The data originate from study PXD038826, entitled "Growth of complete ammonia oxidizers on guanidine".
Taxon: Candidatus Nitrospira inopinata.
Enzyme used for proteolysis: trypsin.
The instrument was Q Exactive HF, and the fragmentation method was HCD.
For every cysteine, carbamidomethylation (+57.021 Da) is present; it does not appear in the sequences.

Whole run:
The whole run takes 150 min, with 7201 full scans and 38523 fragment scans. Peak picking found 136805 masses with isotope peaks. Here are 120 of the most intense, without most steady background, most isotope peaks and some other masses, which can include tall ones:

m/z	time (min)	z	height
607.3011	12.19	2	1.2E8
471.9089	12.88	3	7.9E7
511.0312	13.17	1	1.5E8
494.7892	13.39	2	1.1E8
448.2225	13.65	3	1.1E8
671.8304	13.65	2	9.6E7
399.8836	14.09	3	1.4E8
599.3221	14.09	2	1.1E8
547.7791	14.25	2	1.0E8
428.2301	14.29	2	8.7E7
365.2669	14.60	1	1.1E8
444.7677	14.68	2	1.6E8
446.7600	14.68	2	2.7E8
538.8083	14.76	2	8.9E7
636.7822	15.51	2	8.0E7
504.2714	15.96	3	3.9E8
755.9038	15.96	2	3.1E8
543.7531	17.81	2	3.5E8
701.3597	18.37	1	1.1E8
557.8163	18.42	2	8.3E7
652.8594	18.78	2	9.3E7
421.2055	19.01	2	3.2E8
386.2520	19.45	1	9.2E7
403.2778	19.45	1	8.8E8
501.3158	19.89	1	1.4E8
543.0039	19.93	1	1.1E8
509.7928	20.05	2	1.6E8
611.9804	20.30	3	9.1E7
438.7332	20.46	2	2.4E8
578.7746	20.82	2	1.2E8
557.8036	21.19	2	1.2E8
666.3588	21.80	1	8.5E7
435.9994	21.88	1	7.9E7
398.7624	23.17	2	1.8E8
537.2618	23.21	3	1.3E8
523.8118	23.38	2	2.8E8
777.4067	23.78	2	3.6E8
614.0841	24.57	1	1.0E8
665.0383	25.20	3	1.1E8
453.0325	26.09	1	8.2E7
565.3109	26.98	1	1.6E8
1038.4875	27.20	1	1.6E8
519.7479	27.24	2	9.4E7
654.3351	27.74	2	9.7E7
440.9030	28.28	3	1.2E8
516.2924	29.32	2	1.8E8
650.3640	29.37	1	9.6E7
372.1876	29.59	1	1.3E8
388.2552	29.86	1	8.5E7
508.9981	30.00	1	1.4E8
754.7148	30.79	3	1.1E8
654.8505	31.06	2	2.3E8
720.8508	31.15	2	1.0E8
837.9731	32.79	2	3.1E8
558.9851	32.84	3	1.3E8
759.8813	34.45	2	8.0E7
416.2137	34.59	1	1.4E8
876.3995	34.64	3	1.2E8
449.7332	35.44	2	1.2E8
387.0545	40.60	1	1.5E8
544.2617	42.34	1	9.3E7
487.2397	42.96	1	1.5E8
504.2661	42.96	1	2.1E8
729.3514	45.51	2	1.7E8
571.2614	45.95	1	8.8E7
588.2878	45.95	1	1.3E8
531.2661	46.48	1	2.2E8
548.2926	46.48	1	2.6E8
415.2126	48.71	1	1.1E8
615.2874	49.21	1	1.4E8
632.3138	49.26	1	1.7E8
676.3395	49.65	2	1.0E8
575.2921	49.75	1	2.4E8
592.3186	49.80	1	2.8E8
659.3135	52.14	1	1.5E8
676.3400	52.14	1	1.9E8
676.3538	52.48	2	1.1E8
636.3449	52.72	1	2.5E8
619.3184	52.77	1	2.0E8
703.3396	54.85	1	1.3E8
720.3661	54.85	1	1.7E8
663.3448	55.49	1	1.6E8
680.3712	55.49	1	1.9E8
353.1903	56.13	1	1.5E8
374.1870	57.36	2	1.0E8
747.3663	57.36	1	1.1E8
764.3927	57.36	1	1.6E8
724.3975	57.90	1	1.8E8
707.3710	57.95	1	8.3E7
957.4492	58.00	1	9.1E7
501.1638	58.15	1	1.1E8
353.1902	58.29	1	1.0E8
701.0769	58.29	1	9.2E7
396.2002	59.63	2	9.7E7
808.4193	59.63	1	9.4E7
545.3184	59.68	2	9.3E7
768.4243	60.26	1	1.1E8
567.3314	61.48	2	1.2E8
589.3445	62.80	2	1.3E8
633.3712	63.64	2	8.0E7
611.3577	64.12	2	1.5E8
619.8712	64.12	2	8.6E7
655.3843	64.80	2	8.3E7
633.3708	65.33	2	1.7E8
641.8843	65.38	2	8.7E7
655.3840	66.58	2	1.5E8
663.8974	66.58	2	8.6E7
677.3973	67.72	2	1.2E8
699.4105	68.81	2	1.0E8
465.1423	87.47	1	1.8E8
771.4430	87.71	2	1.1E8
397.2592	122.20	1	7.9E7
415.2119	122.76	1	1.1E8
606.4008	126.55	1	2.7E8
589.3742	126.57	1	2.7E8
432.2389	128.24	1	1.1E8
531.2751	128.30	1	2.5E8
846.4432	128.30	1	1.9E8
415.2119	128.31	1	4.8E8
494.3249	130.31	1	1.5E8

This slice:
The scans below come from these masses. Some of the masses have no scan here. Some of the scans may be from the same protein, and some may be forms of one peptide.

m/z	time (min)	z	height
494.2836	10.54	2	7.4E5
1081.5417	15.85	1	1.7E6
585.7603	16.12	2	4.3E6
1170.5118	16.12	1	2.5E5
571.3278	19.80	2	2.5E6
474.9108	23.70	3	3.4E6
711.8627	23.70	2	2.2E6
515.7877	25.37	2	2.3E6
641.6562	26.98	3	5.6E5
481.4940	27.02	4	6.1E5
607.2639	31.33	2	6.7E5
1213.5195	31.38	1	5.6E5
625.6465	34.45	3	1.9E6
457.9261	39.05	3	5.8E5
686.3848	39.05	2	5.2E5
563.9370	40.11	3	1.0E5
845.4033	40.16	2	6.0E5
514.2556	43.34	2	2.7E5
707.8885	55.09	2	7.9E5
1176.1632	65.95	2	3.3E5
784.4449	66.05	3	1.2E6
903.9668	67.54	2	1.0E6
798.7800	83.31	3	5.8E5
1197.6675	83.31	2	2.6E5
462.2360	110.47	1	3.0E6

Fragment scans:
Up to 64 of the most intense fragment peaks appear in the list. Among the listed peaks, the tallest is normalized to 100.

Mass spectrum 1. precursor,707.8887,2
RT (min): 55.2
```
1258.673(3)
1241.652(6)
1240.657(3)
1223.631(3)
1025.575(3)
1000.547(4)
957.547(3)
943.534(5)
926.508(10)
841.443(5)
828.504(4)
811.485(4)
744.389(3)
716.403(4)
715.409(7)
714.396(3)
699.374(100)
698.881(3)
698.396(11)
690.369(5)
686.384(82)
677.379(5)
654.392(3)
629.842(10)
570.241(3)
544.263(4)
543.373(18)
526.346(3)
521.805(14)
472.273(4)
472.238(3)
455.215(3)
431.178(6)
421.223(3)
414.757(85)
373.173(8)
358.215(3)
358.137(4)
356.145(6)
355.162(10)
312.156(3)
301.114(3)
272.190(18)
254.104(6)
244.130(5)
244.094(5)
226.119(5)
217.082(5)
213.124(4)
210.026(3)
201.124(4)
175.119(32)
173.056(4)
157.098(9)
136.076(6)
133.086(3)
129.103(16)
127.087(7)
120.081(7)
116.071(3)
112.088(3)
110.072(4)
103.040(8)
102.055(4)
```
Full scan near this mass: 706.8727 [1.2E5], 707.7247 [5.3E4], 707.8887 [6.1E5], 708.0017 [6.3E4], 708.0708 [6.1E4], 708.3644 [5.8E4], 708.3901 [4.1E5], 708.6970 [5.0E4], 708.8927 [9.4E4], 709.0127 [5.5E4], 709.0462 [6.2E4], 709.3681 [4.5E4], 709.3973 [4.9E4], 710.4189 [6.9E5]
Fragment ions:
y1 +R	175.119
y4 +VLR	543.373
y6^2+ +GD	358.215
y7 +I	828.504
y7^2+	414.757
y8 +D	943.534
y8^2+	472.273
y9^2+ +V	521.805
y11 +SE	1258.673
y11^2+	629.842
b1 +[+43.0058]-L	157.098
b2 +S	244.130
b3 +E	373.173
b4 +V	472.238
b11	1240.657
y4-NH3	526.346
y6-NH3	698.396
y7-NH3	811.485
y8-NH3	926.508
y9-NH3	1025.575
y11-NH3	1241.652
b2-H2O	226.119
b3-H2O	355.162
b11-NH3	1223.631
a1	129.103
p-H2O^2+	698.881
p-NH3^2+	699.374
internal GD	173.056
internal SE	217.082
internal SEVD	431.178
immonium E	102.055
immonium R-NH3	112.088
Match: [+43.0058]-LSEVDIGDVLRR (fairly confident, 85%)
Protein: Pyrophosphate--fructose 6-phosphate 1-phosphotransferase (pfkA, A0A0S4KQS3, Candidatus Nitrospira)

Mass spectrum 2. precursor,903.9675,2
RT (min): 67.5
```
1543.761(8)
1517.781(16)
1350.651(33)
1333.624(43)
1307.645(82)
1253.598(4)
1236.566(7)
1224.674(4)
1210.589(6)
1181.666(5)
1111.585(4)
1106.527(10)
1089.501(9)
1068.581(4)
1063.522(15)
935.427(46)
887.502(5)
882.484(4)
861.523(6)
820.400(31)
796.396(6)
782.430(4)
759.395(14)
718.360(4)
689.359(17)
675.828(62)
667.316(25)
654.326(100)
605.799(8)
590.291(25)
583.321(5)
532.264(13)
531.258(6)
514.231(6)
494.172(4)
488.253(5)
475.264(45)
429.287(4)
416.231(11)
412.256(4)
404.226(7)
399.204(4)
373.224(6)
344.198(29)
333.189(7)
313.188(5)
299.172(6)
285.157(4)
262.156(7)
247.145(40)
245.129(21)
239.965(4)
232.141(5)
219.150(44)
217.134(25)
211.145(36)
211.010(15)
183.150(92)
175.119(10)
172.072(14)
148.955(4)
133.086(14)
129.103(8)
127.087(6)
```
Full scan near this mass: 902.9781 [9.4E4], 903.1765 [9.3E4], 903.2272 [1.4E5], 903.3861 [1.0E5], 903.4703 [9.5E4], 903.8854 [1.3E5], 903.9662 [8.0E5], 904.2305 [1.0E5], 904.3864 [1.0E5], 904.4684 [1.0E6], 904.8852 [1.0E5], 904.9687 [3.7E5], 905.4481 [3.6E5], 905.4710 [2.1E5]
Fragment ions: -
Match: unidentified

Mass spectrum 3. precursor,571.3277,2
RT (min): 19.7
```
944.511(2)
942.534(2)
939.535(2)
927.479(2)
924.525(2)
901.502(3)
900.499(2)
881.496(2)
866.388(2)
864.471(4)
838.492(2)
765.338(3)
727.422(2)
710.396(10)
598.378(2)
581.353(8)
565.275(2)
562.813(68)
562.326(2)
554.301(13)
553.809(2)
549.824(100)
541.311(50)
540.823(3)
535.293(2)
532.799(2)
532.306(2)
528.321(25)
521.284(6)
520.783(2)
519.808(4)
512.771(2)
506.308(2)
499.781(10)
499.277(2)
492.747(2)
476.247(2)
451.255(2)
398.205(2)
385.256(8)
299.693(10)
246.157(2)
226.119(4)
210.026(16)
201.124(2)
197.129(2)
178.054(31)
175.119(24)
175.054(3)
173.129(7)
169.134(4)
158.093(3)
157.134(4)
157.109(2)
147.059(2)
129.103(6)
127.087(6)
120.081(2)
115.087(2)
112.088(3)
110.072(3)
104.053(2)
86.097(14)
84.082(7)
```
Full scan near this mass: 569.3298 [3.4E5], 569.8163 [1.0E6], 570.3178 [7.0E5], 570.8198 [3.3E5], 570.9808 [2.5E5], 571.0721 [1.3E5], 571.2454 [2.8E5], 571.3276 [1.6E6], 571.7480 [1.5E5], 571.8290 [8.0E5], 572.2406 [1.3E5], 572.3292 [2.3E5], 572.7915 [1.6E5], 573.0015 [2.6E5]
Fragment ions: -
Match: none found

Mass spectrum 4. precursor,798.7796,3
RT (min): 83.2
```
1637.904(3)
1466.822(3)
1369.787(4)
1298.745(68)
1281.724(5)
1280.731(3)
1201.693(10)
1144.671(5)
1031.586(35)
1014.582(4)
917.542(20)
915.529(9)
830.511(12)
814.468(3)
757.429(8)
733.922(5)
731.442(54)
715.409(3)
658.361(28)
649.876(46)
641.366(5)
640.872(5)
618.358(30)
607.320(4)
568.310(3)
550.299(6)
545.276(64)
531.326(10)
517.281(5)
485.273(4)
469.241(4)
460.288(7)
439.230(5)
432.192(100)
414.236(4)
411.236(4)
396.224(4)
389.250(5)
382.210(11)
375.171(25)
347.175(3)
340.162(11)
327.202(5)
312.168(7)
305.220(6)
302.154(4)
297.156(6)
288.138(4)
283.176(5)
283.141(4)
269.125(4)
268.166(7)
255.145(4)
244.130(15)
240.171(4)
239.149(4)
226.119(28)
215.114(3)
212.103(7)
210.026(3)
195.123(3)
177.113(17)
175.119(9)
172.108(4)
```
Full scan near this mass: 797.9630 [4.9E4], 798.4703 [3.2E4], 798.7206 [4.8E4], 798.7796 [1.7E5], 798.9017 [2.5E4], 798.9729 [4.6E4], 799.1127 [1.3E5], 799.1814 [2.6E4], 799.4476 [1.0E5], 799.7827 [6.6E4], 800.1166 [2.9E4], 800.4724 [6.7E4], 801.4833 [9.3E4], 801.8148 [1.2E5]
Fragment ions:
y1 +R	175.119
y3 +TI	389.250
y4 +A	460.288
y5 +A	531.326
y6 +S	618.358
y7 +I	731.442
y8 +V	830.511
y9 +S	917.542
y10 +N	1031.586
y11 +I	1144.671
y12 +G	1201.693
y13 +P	1298.745
y13^2+	649.876
y14 +A	1369.787
y15^2+ +P	733.922
y18 +GGG	1637.904
b2 +[+43.0058]-TV	244.130
b3 +M	375.171
b4 +G	432.192
b5 +I	545.276
b6 +L	658.361
b7 +V	757.429
y13-H2O	1280.731
y13-NH3	1281.724
y13-H2O^2+	640.872
y13-NH3^2+	641.366
b2-H2O	226.119
a3	347.175
a5	517.281
internal GGP	212.103
internal PGI	268.166
internal GGGP	269.125
internal GGPA	283.141
internal VMG	288.138
internal MGI	302.154
internal LVGG	327.202
internal PGIN	382.210
internal INSV	414.236
internal PGINS	469.241
internal PAPGIN	550.299
internal PGINSV	568.310
Match: [+43.0058]-TVMGILVGGGPAPGINSVISAATIR (fairly confident, 90%)
Protein: Pyrophosphate--fructose 6-phosphate 1-phosphotransferase (pfkA, A0A0S4KQS3, Candidatus Nitrospira)

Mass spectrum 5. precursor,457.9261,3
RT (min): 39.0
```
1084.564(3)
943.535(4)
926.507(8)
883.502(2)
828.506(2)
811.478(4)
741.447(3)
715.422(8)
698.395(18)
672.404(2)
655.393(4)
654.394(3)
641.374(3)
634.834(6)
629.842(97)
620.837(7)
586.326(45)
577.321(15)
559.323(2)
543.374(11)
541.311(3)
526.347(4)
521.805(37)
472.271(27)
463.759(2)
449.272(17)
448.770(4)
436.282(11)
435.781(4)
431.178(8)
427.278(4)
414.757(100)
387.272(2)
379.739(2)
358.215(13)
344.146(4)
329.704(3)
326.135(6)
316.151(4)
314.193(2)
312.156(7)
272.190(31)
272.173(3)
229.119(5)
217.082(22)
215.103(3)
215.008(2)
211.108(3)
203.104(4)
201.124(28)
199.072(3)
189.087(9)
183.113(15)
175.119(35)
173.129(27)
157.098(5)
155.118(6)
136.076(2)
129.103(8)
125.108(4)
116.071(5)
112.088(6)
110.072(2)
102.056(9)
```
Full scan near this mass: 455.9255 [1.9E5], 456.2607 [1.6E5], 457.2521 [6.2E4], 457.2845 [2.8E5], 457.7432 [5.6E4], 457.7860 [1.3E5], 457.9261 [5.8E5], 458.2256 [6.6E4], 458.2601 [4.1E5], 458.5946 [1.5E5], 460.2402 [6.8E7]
Against scan 1, this peptide measures about 43.01 Da lighter. Shared peaks include that scan's y4, y6^2+, y7, y7^2+, y8, y8^2+, y9^2+ and y11^2+. Moved by the same mass: scan 1's b2 to 201.124.
Fragment ions:
y1 +R	175.119
y4 +VLR	543.374
y4^2+	272.190
y5^2+ +D	329.704
y6 +G	715.422
y6^2+	358.215
y7 +I	828.506
y7^2+	414.757
y8 +D	943.535
y8^2+	472.271
y9^2+ +V	521.805
y10^2+ +E	586.326
y11^2+ +S	629.842
b2 +LS	201.124
y2-NH3	314.193
y3-NH3	427.278
y4-NH3	526.347
y5-NH3	641.374
y6-NH3	698.395
y7-NH3	811.478
y8-NH3	926.507
y8-NH3^2+	463.759
y10-H2O^2+	577.321
y11-H2O^2+	620.837
b2-H2O	183.113
b3-H2O	312.156
a2	173.129
internal SE-CO	189.087
internal SE-H2O	199.072
internal EV-H2O	211.108
internal VD	215.103
internal SE	217.082
internal EV	229.119
internal SEV	316.151
internal EVD-H2O	326.135
internal EVD	344.146
internal SEVD	431.178
immonium E	102.056
immonium R-NH3	112.088
Match: LSEVDIGDVLRR (confident, 99%)
Protein: Pyrophosphate--fructose 6-phosphate 1-phosphotransferase (pfkA, A0A0S4KQS3, Candidatus Nitrospira)

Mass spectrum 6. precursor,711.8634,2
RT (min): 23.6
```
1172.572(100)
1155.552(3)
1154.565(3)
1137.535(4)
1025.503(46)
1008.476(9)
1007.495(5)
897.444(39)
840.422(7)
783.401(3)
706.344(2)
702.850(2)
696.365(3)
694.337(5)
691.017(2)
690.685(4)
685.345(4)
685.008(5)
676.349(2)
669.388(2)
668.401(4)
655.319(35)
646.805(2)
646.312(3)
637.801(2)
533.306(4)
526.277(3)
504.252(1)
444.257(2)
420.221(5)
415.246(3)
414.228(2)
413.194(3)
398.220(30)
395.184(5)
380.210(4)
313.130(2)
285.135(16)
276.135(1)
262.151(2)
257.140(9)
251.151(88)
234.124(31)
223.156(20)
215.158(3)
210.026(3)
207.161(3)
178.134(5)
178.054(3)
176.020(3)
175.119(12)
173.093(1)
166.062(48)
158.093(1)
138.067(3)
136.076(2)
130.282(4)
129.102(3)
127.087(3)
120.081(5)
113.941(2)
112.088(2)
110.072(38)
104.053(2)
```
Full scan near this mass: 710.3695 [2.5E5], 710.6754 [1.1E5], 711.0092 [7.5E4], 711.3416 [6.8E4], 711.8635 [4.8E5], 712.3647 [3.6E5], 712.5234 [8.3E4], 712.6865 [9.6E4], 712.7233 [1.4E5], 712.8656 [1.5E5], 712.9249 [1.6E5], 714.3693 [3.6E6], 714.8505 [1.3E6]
Fragment ions:
y1 +R	175.119
y2 +S	262.151
y4 +GT	420.221
y5 +L	533.306
y6 +Y	696.365
y7 +S	783.401
y8 +G	840.422
y9 +G	897.444
y10 +Q	1025.503
y11 +F	1172.572
y12^2+ +H	655.319
b2 +IH	251.151
b3 +F	398.220
b4 +Q	526.277
y1-NH3	158.093
y10-H2O	1007.495
y10-NH3	1008.476
y10-H2O^2+	504.252
y11-H2O	1154.565
y11-NH3	1155.552
y12-H2O^2+	646.312
y12-NH3^2+	646.805
b3-H2O	380.210
a2	223.156
p-H2O^2+	702.850
internal HF-CO	257.140
internal FQ	276.135
internal HF	285.135
internal HFQ	413.194
immonium H	110.072
immonium R-NH3	112.088
immonium F	120.081
immonium Y	136.076
Match: IHFQGGSYLGTSR (confident, 99%)
Protein: Pyrophosphate--fructose 6-phosphate 1-phosphotransferase (pfkA, A0A0S4KQS3, Candidatus Nitrospira)

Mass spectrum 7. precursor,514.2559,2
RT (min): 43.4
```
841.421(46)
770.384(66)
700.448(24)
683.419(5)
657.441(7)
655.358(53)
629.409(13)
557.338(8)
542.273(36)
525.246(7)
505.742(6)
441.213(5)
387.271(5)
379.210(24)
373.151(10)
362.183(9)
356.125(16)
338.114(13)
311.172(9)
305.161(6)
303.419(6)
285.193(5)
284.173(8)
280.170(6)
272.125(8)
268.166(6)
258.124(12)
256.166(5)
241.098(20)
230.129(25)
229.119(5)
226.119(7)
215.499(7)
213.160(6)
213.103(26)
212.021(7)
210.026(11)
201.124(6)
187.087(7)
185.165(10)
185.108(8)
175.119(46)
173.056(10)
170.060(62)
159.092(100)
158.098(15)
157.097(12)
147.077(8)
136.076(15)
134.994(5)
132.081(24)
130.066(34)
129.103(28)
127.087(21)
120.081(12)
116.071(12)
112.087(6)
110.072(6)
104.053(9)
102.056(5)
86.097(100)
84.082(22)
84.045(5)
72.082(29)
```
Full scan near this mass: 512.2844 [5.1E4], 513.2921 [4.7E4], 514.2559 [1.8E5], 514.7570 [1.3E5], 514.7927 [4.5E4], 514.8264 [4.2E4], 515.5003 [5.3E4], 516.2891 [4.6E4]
Fragment ions:
y1 +R	175.119
y3 +GF	379.210
y4 +Y	542.273
y5 +L	655.358
y6 +D	770.384
y7 +A	841.421
b2 +WA	258.124
b3 +D	373.151
y2-NH3	305.161
y3-NH3	362.183
y4-NH3	525.246
a2	230.129
p-NH3^2+	505.742
internal DL-CO	201.124
internal DL	229.119
immonium L/I	86.097
immonium R-NH3	112.087
immonium F	120.081
immonium Y	136.076
immonium W	159.092
Match: WADLYGFR (confident, 99%)
Protein: Histidine--tRNA ligase (hisS, A0A0S4KNE8, Candidatus Nitrospira)

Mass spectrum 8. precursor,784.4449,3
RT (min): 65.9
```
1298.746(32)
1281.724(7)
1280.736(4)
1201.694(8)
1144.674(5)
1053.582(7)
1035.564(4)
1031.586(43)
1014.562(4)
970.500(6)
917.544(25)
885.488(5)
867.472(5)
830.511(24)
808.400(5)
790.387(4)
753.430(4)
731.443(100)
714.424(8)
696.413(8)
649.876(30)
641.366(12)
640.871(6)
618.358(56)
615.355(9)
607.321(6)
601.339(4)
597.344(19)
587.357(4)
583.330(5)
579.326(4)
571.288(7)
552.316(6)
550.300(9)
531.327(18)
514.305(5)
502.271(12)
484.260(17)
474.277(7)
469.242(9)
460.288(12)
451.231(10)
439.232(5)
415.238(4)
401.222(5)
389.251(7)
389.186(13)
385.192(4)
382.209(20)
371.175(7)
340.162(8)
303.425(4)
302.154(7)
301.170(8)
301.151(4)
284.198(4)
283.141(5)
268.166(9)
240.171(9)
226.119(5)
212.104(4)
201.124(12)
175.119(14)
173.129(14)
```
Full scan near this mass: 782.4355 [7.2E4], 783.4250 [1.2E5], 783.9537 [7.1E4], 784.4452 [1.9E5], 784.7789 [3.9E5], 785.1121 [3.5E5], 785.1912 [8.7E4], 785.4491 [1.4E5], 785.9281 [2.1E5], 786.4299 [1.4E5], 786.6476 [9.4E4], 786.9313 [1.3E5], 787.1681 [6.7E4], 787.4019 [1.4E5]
Compared with scan 4, the neutral mass is about 43.00 Da lighter. The peaks in common include scan 4's y7, y8, y9, y10, y11, y12, y13 and y13^2+. Moved by the same mass: scan 4's b2 to 201.124, b4 to 389.186, b5 to 502.271, b6 to 615.355, b7 to 714.424.
Fragment ions:
y1 +R	175.119
y3 +TI	389.251
y4 +A	460.288
y5 +A	531.327
y6 +S	618.358
y7 +I	731.443
y8 +V	830.511
y9 +S	917.544
y10 +N	1031.586
y11 +I	1144.674
y12 +G	1201.694
y13 +P	1298.746
y13^2+	649.876
b2 +TV	201.124
b4 +MG	389.186
b5 +I	502.271
b6 +L	615.355
b7 +V	714.424
b10 +GGG	885.488
b12 +PA	1053.582
y5-NH3	514.305
y6-NH3^2+	301.170
y10-NH3	1014.562
y13-H2O	1280.736
y13-NH3	1281.724
y13-H2O^2+	640.871
y13-NH3^2+	641.366
b4-H2O	371.175
b5-H2O	484.260
b6-H2O	597.344
b7-H2O	696.413
b8-H2O	753.430
b10-H2O	867.472
b12-H2O	1035.564
a2	173.129
a5	474.277
a6	587.357
internal GGP	212.104
internal GPA	226.119
internal PGI	268.166
internal GGPA	283.141
internal GIL	284.198
internal NSV	301.151
internal MGI	302.154
internal PGIN	382.209
internal VMGI	401.222
internal MGIL	415.238
internal PGINS	469.242
internal PAPGIN	550.300
Match: TVMGILVGGGPAPGINSVISAATIR (confident, 99%)
Protein: Pyrophosphate--fructose 6-phosphate 1-phosphotransferase (pfkA, A0A0S4KQS3, Candidatus Nitrospira)

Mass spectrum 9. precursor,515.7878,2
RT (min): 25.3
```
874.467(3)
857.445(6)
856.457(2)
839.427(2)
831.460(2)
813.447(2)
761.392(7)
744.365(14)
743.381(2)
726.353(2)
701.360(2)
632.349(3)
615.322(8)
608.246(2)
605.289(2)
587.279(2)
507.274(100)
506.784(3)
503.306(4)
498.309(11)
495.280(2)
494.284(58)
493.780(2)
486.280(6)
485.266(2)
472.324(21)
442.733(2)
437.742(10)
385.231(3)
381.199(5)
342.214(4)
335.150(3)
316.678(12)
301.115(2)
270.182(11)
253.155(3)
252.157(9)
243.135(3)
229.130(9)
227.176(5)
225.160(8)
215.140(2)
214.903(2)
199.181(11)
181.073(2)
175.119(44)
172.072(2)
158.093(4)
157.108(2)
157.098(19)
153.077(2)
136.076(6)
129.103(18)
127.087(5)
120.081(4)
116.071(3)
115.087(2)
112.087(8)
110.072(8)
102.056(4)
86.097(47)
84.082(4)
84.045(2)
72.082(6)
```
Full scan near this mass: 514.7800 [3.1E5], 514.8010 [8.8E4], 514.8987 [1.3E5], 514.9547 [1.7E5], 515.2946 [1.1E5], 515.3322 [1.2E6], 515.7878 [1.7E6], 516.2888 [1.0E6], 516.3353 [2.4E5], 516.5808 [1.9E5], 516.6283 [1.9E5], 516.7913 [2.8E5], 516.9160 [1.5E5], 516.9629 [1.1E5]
Fragment ions:
y1 +R	175.119
y4 +TAR	503.306
y4^2+	252.157
y5 +E	632.349
y5^2+	316.678
y6 +E	761.392
y6^2+	381.199
y7^2+ +I	437.742
b1 +[+43.0058]-L	157.098
b2 +I	270.182
b7	856.457
y1-H2O	157.108
y1-NH3	158.093
y3-NH3	385.231
y4-NH3	486.280
y5-NH3	615.322
y6-H2O	743.381
y6-NH3	744.365
y7-NH3	857.445
b7-NH3	839.427
a1	129.103
p-H2O^2+	506.784
p-NH3^2+	507.274
internal IE-CO	215.140
internal IE	243.135
immonium E-H2O	84.045
immonium L/I	86.097
immonium E	102.056
immonium R-NH3	112.087
Match: [+43.0058]-LIEETARR (fairly confident, 85%)
Protein: Histidine--tRNA ligase (hisS, A0A0S4KNE8, Candidatus Nitrospira)

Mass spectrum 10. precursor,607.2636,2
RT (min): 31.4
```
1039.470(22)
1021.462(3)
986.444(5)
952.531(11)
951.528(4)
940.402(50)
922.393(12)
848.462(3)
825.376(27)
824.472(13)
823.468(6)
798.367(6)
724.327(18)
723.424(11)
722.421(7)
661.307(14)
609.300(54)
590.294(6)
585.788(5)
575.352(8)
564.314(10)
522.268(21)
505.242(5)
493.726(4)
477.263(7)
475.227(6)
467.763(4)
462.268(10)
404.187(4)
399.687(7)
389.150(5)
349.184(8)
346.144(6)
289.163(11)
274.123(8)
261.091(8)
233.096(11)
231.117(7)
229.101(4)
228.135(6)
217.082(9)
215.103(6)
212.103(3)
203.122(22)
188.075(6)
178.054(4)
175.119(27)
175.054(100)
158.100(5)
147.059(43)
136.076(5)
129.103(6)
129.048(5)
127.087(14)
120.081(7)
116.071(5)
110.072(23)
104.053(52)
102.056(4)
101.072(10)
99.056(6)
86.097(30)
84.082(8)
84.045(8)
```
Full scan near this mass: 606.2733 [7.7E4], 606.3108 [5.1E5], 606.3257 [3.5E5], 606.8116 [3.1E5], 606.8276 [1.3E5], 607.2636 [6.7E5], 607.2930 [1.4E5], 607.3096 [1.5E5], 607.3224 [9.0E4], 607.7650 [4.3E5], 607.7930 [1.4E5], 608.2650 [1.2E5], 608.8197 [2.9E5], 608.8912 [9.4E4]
Fragment ions:
y1 +R	175.119
y4 +PSY	522.268
y5 +S	609.300
y6 +D	724.327
y7 +T	825.376
y8 +D	940.402
y9 +V	1039.470
b1 +[+43.0058]-M	175.054
b2 +V	274.123
b3 +D	389.150
y4-NH3	505.242
y7-H2O^2+	404.187
y8-H2O	922.393
y9-H2O	1021.462
a1	147.059
internal VD	215.103
internal DT	217.082
immonium M	104.053
immonium Y	136.076
Match: [+43.0058]-MVDTDSPSYR (fairly confident, 85%)
Protein: Pyrophosphate--fructose 6-phosphate 1-phosphotransferase (pfkA, A0A0S4KQS3, Candidatus Nitrospira)

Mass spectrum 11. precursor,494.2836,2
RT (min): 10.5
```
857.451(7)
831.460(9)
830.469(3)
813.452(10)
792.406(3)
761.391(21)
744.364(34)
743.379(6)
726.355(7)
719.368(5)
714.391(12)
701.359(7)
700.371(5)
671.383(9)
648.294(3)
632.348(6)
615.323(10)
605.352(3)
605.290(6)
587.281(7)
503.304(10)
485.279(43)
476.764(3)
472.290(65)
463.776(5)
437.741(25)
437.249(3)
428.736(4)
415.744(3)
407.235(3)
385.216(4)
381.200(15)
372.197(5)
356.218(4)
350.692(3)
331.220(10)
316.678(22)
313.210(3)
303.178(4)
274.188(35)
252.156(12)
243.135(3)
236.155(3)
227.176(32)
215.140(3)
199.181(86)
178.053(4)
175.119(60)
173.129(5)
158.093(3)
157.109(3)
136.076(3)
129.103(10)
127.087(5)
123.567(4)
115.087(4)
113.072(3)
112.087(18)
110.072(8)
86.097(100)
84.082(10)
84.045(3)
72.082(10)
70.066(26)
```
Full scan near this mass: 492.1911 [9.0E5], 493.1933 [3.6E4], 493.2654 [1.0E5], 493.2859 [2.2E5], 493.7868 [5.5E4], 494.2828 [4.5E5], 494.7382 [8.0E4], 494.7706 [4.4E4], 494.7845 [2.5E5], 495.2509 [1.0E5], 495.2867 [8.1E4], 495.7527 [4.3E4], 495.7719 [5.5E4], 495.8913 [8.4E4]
Relative to scan 9, the neutral mass is about 43.01 Da lighter. Shared peaks include scan 9's y1, y4, y4^2+, y5, y5^2+, y6, y6^2+ and y7^2+. Moved by the same mass: scan 9's b2 to 227.176, b7 to 813.452.
Fragment ions:
y1 +R	175.119
y2 +R	331.220
y4 +TA	503.304
y4^2+	252.156
y5 +E	632.348
y5^2+	316.678
y6 +E	761.391
y6^2+	381.200
y7^2+ +I	437.741
b2 +LI	227.176
b3 +E	356.218
b7	813.452
y1-H2O	157.109
y1-NH3	158.093
y2-H2O	313.210
y5-NH3	615.323
y6-H2O	743.379
y6-NH3	744.364
y6-H2O^2+	372.197
y7-NH3	857.451
y7-H2O^2+	428.736
a2	199.181
p-H2O^2+	485.279
internal IE-CO	215.140
internal IE	243.135
immonium E-H2O	84.045
immonium L/I	86.097
immonium R-NH3	112.087
Match: LIEETARR (fairly confident, 90%)
Protein: Histidine--tRNA ligase (hisS, A0A0S4KNE8, Candidatus Nitrospira)

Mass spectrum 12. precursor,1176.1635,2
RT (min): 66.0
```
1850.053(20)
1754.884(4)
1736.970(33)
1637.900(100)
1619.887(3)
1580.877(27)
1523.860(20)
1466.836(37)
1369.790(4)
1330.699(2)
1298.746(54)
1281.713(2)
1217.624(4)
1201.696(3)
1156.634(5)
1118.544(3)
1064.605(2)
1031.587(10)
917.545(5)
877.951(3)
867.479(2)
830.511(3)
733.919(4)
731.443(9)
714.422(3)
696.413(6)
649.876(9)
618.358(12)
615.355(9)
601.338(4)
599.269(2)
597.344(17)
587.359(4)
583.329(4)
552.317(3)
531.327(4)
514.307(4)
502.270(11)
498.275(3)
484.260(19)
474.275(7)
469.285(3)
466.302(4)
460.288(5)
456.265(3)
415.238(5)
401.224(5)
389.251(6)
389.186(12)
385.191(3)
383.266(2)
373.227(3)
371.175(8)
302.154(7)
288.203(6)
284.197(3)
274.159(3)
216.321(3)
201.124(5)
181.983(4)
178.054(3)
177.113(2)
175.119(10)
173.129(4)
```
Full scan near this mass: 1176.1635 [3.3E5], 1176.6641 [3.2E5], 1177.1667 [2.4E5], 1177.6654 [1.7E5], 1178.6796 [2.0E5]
The same neutral mass as scan 8, in a different charge state and at about the same time. The peaks in common include scan 8's y6, y7, y8, y9, y10, y12, y13 and y13^2+.
Fragment ions:
y1 +R	175.119
y2 +I	288.203
y3 +T	389.251
y4 +A	460.288
y5 +A	531.327
y6 +S	618.358
y7 +I	731.443
y8 +V	830.511
y9 +S	917.545
y10 +N	1031.587
y12 +GI	1201.696
y13 +P	1298.746
y13^2+	649.876
y14 +A	1369.790
y15 +P	1466.836
y15^2+	733.919
y16 +G	1523.860
y17 +G	1580.877
y18 +G	1637.900
y19 +V	1736.970
y20 +L	1850.053
b2 +TV	201.124
b4 +MG	389.186
b5 +I	502.270
b6 +L	615.355
b7 +V	714.422
y13-NH3	1281.713
y18-H2O	1619.887
b4-H2O	371.175
b5-H2O	484.260
b6-H2O	597.344
b7-H2O	696.413
b10-H2O	867.479
a2	173.129
a5	474.275
a6	587.359
internal GIL	284.197
internal MGI	302.154
internal GILV	383.266
internal VMGI	401.224
internal MGIL	415.238
Match: TVMGILVGGGPAPGINSVISAATIR (confident, 99%)
Protein: Pyrophosphate--fructose 6-phosphate 1-phosphotransferase (pfkA, A0A0S4KQS3, Candidatus Nitrospira)

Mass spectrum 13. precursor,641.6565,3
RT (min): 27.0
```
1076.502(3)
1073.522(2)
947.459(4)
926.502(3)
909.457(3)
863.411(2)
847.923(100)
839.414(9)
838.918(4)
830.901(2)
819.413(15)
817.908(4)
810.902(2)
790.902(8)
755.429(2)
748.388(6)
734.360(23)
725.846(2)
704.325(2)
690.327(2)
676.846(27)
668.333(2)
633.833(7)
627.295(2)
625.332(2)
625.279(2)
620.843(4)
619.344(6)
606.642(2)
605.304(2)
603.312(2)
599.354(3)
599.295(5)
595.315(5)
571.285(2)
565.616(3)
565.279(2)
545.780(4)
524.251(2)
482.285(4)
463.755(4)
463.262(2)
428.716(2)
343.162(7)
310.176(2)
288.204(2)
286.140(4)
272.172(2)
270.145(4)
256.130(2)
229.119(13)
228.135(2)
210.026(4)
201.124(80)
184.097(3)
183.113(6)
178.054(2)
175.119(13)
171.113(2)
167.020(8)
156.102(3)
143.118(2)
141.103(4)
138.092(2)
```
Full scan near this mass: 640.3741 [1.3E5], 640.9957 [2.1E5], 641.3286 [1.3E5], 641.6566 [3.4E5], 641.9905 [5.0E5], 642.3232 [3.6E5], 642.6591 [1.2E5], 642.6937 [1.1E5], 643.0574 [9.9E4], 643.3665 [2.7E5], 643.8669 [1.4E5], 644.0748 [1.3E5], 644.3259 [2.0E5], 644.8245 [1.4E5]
Fragment ions:
y1 +R	175.119
y2 +L	288.204
y4 +GH	482.285
y5 +H	619.344
y5^2+	310.176
y6 +E	748.388
y7 +D	863.411
y9^2+ +AR	545.780
y10^2+ +V	595.315
y11^2+ +Y	676.846
y12^2+ +D	734.360
y13^2+ +L	790.902
y14^2+ +G	819.413
y15^2+ +G	847.923
y15^3+	565.616
y16^3+ +L	603.312
b2 +DL	229.119
b3 +G	286.140
b4 +G	343.162
y9-NH3	1073.522
y11-NH3^2+	668.333
y12-NH3^2+	725.846
y14-NH3^2+	810.902
y15-H2O^2+	838.918
y15-NH3^2+	839.414
a2	201.124
internal LG-CO	143.118
internal LG	171.113
internal LGG	228.135
Match: DLGGLDYVARDEHGHLR (confident, 99%)
Protein: Pyrophosphate--fructose 6-phosphate 1-phosphotransferase (pfkA, A0A0S4KQS3, Candidatus Nitrospira)

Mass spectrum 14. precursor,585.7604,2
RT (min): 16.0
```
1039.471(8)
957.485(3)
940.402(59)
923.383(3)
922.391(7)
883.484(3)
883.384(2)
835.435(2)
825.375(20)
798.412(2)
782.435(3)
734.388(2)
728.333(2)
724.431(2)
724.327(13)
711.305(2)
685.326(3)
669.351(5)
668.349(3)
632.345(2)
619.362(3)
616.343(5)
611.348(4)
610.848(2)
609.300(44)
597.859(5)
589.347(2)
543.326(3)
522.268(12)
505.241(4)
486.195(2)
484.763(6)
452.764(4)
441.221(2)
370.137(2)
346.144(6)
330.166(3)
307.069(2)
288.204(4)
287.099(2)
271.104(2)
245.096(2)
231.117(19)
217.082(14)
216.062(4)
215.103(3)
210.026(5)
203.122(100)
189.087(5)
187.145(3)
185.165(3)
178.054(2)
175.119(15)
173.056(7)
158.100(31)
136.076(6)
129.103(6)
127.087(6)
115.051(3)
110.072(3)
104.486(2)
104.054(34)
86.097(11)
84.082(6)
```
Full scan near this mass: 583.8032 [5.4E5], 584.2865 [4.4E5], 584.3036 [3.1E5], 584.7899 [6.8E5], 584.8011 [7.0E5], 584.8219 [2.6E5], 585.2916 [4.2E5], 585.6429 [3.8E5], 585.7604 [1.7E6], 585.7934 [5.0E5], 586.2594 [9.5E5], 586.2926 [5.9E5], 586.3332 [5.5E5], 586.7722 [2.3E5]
Against scan 10, the neutral mass is about 43.01 Da lighter. The peaks in common include scan 10's y1, y4, y5, y6, y7, y8 and y9. Shifted by that mass: scan 10's b2 to 231.117, b3 to 346.144.
Fragment ions:
y1 +R	175.119
y4 +PSY	522.268
y5 +S	609.300
y6 +D	724.327
y7 +T	825.375
y8 +D	940.402
y9 +V	1039.471
b2 +MV	231.117
b3 +D	346.144
y4-NH3	505.241
y8-H2O	922.391
y8-NH3	923.383
a2	203.122
internal DT-CO	189.087
internal VD	215.103
internal DT	217.082
immonium M	104.054
immonium Y	136.076
Match: MVDTDSPSYR (confident, 99%)
Protein: Pyrophosphate--fructose 6-phosphate 1-phosphotransferase (pfkA, A0A0S4KQS3, Candidatus Nitrospira)

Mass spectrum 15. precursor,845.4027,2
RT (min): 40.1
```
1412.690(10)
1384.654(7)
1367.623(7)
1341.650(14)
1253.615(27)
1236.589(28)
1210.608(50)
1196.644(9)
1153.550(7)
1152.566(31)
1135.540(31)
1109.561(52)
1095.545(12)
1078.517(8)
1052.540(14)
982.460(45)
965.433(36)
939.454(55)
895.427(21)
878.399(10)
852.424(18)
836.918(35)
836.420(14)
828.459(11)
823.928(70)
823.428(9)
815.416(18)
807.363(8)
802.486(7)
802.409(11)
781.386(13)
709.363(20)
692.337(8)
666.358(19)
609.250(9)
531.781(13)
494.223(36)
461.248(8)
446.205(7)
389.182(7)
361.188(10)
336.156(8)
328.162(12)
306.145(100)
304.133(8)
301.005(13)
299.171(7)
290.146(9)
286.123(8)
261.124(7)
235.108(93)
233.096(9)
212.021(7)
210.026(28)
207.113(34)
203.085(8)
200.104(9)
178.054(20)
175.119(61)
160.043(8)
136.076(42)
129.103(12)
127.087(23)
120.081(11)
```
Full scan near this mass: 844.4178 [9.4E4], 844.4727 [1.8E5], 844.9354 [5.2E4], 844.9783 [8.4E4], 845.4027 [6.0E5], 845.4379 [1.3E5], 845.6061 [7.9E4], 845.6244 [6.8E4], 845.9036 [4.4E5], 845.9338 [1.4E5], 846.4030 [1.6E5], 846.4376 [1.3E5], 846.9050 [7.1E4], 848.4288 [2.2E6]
Fragment ions:
y1 +R	175.119
y2 +D	290.146
y3 +K[+43.0058]	461.248
y5 +TF	709.363
y7 +AD	895.427
y8 +S	982.460
y9 +L	1095.545
y10 +G	1152.566
y11 +T	1253.615
y12 +M	1384.654
b2 +YA	235.108
b3 +A	306.145
y5-NH3	692.337
y6-NH3	807.363
y7-NH3	878.399
y8-NH3	965.433
y9-NH3	1078.517
y10-NH3	1135.540
y11-NH3	1236.589
y12-NH3	1367.623
a2	207.113
internal AM	203.085
internal MT	233.096
internal AMT-H2O	286.123
internal AMT	304.133
immonium F	120.081
immonium Y	136.076
Match: YAAMTGLSADTFK[+43.0058]DR (fairly confident, 90%)
Protein: Pyrophosphate--fructose 6-phosphate 1-phosphotransferase (pfkA, A0A0S4KQS3, Candidatus Nitrospira)

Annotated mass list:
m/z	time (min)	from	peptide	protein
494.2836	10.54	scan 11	LIEETARR	hisS
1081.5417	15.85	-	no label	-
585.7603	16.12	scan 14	MVDTDSPSYR	pfkA
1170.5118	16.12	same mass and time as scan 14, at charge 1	MVDTDSPSYR	pfkA
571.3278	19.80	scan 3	no label	-
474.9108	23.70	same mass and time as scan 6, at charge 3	IHFQGGSYLGTSR	pfkA
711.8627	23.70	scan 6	IHFQGGSYLGTSR	pfkA
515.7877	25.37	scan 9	[+43.0058]-LIEETARR	hisS
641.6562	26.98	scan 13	DLGGLDYVARDEHGHLR	pfkA
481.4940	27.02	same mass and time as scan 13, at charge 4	DLGGLDYVARDEHGHLR	pfkA
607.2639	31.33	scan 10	[+43.0058]-MVDTDSPSYR	pfkA
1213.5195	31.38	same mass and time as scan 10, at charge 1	[+43.0058]-MVDTDSPSYR	pfkA
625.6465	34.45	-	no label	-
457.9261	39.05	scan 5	LSEVDIGDVLRR	pfkA
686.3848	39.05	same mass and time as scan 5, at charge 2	LSEVDIGDVLRR	pfkA
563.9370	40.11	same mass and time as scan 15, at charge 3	YAAMTGLSADTFK[+43.0058]DR	pfkA
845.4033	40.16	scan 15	YAAMTGLSADTFK[+43.0058]DR	pfkA
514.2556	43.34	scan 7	WADLYGFR	hisS
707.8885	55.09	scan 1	[+43.0058]-LSEVDIGDVLRR	pfkA
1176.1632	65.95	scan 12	TVMGILVGGGPAPGINSVISAATIR	pfkA
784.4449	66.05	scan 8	TVMGILVGGGPAPGINSVISAATIR	pfkA
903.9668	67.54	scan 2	no label	-
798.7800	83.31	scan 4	[+43.0058]-TVMGILVGGGPAPGINSVISAATIR	pfkA
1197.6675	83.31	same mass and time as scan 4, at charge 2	[+43.0058]-TVMGILVGGGPAPGINSVISAATIR	pfkA
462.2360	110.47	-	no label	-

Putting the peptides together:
- Scans 1, 4, 5, 6, 8, 10, 12, 13, 14 and 15: 6 peptides of Pyrophosphate--fructose 6-phosphate 1-phosphotransferase (pfkA, A0A0S4KQS3, Candidatus Nitrospira). These scans cover residues 7-31, 68-80, 253-281, 365-374 and 397-411 of its 416 residues.
- Scans 7, 9 and 11: 2 peptides of Histidine--tRNA ligase (hisS, A0A0S4KNE8, Candidatus Nitrospira). These scans cover residues 23-38 of its 422 residues.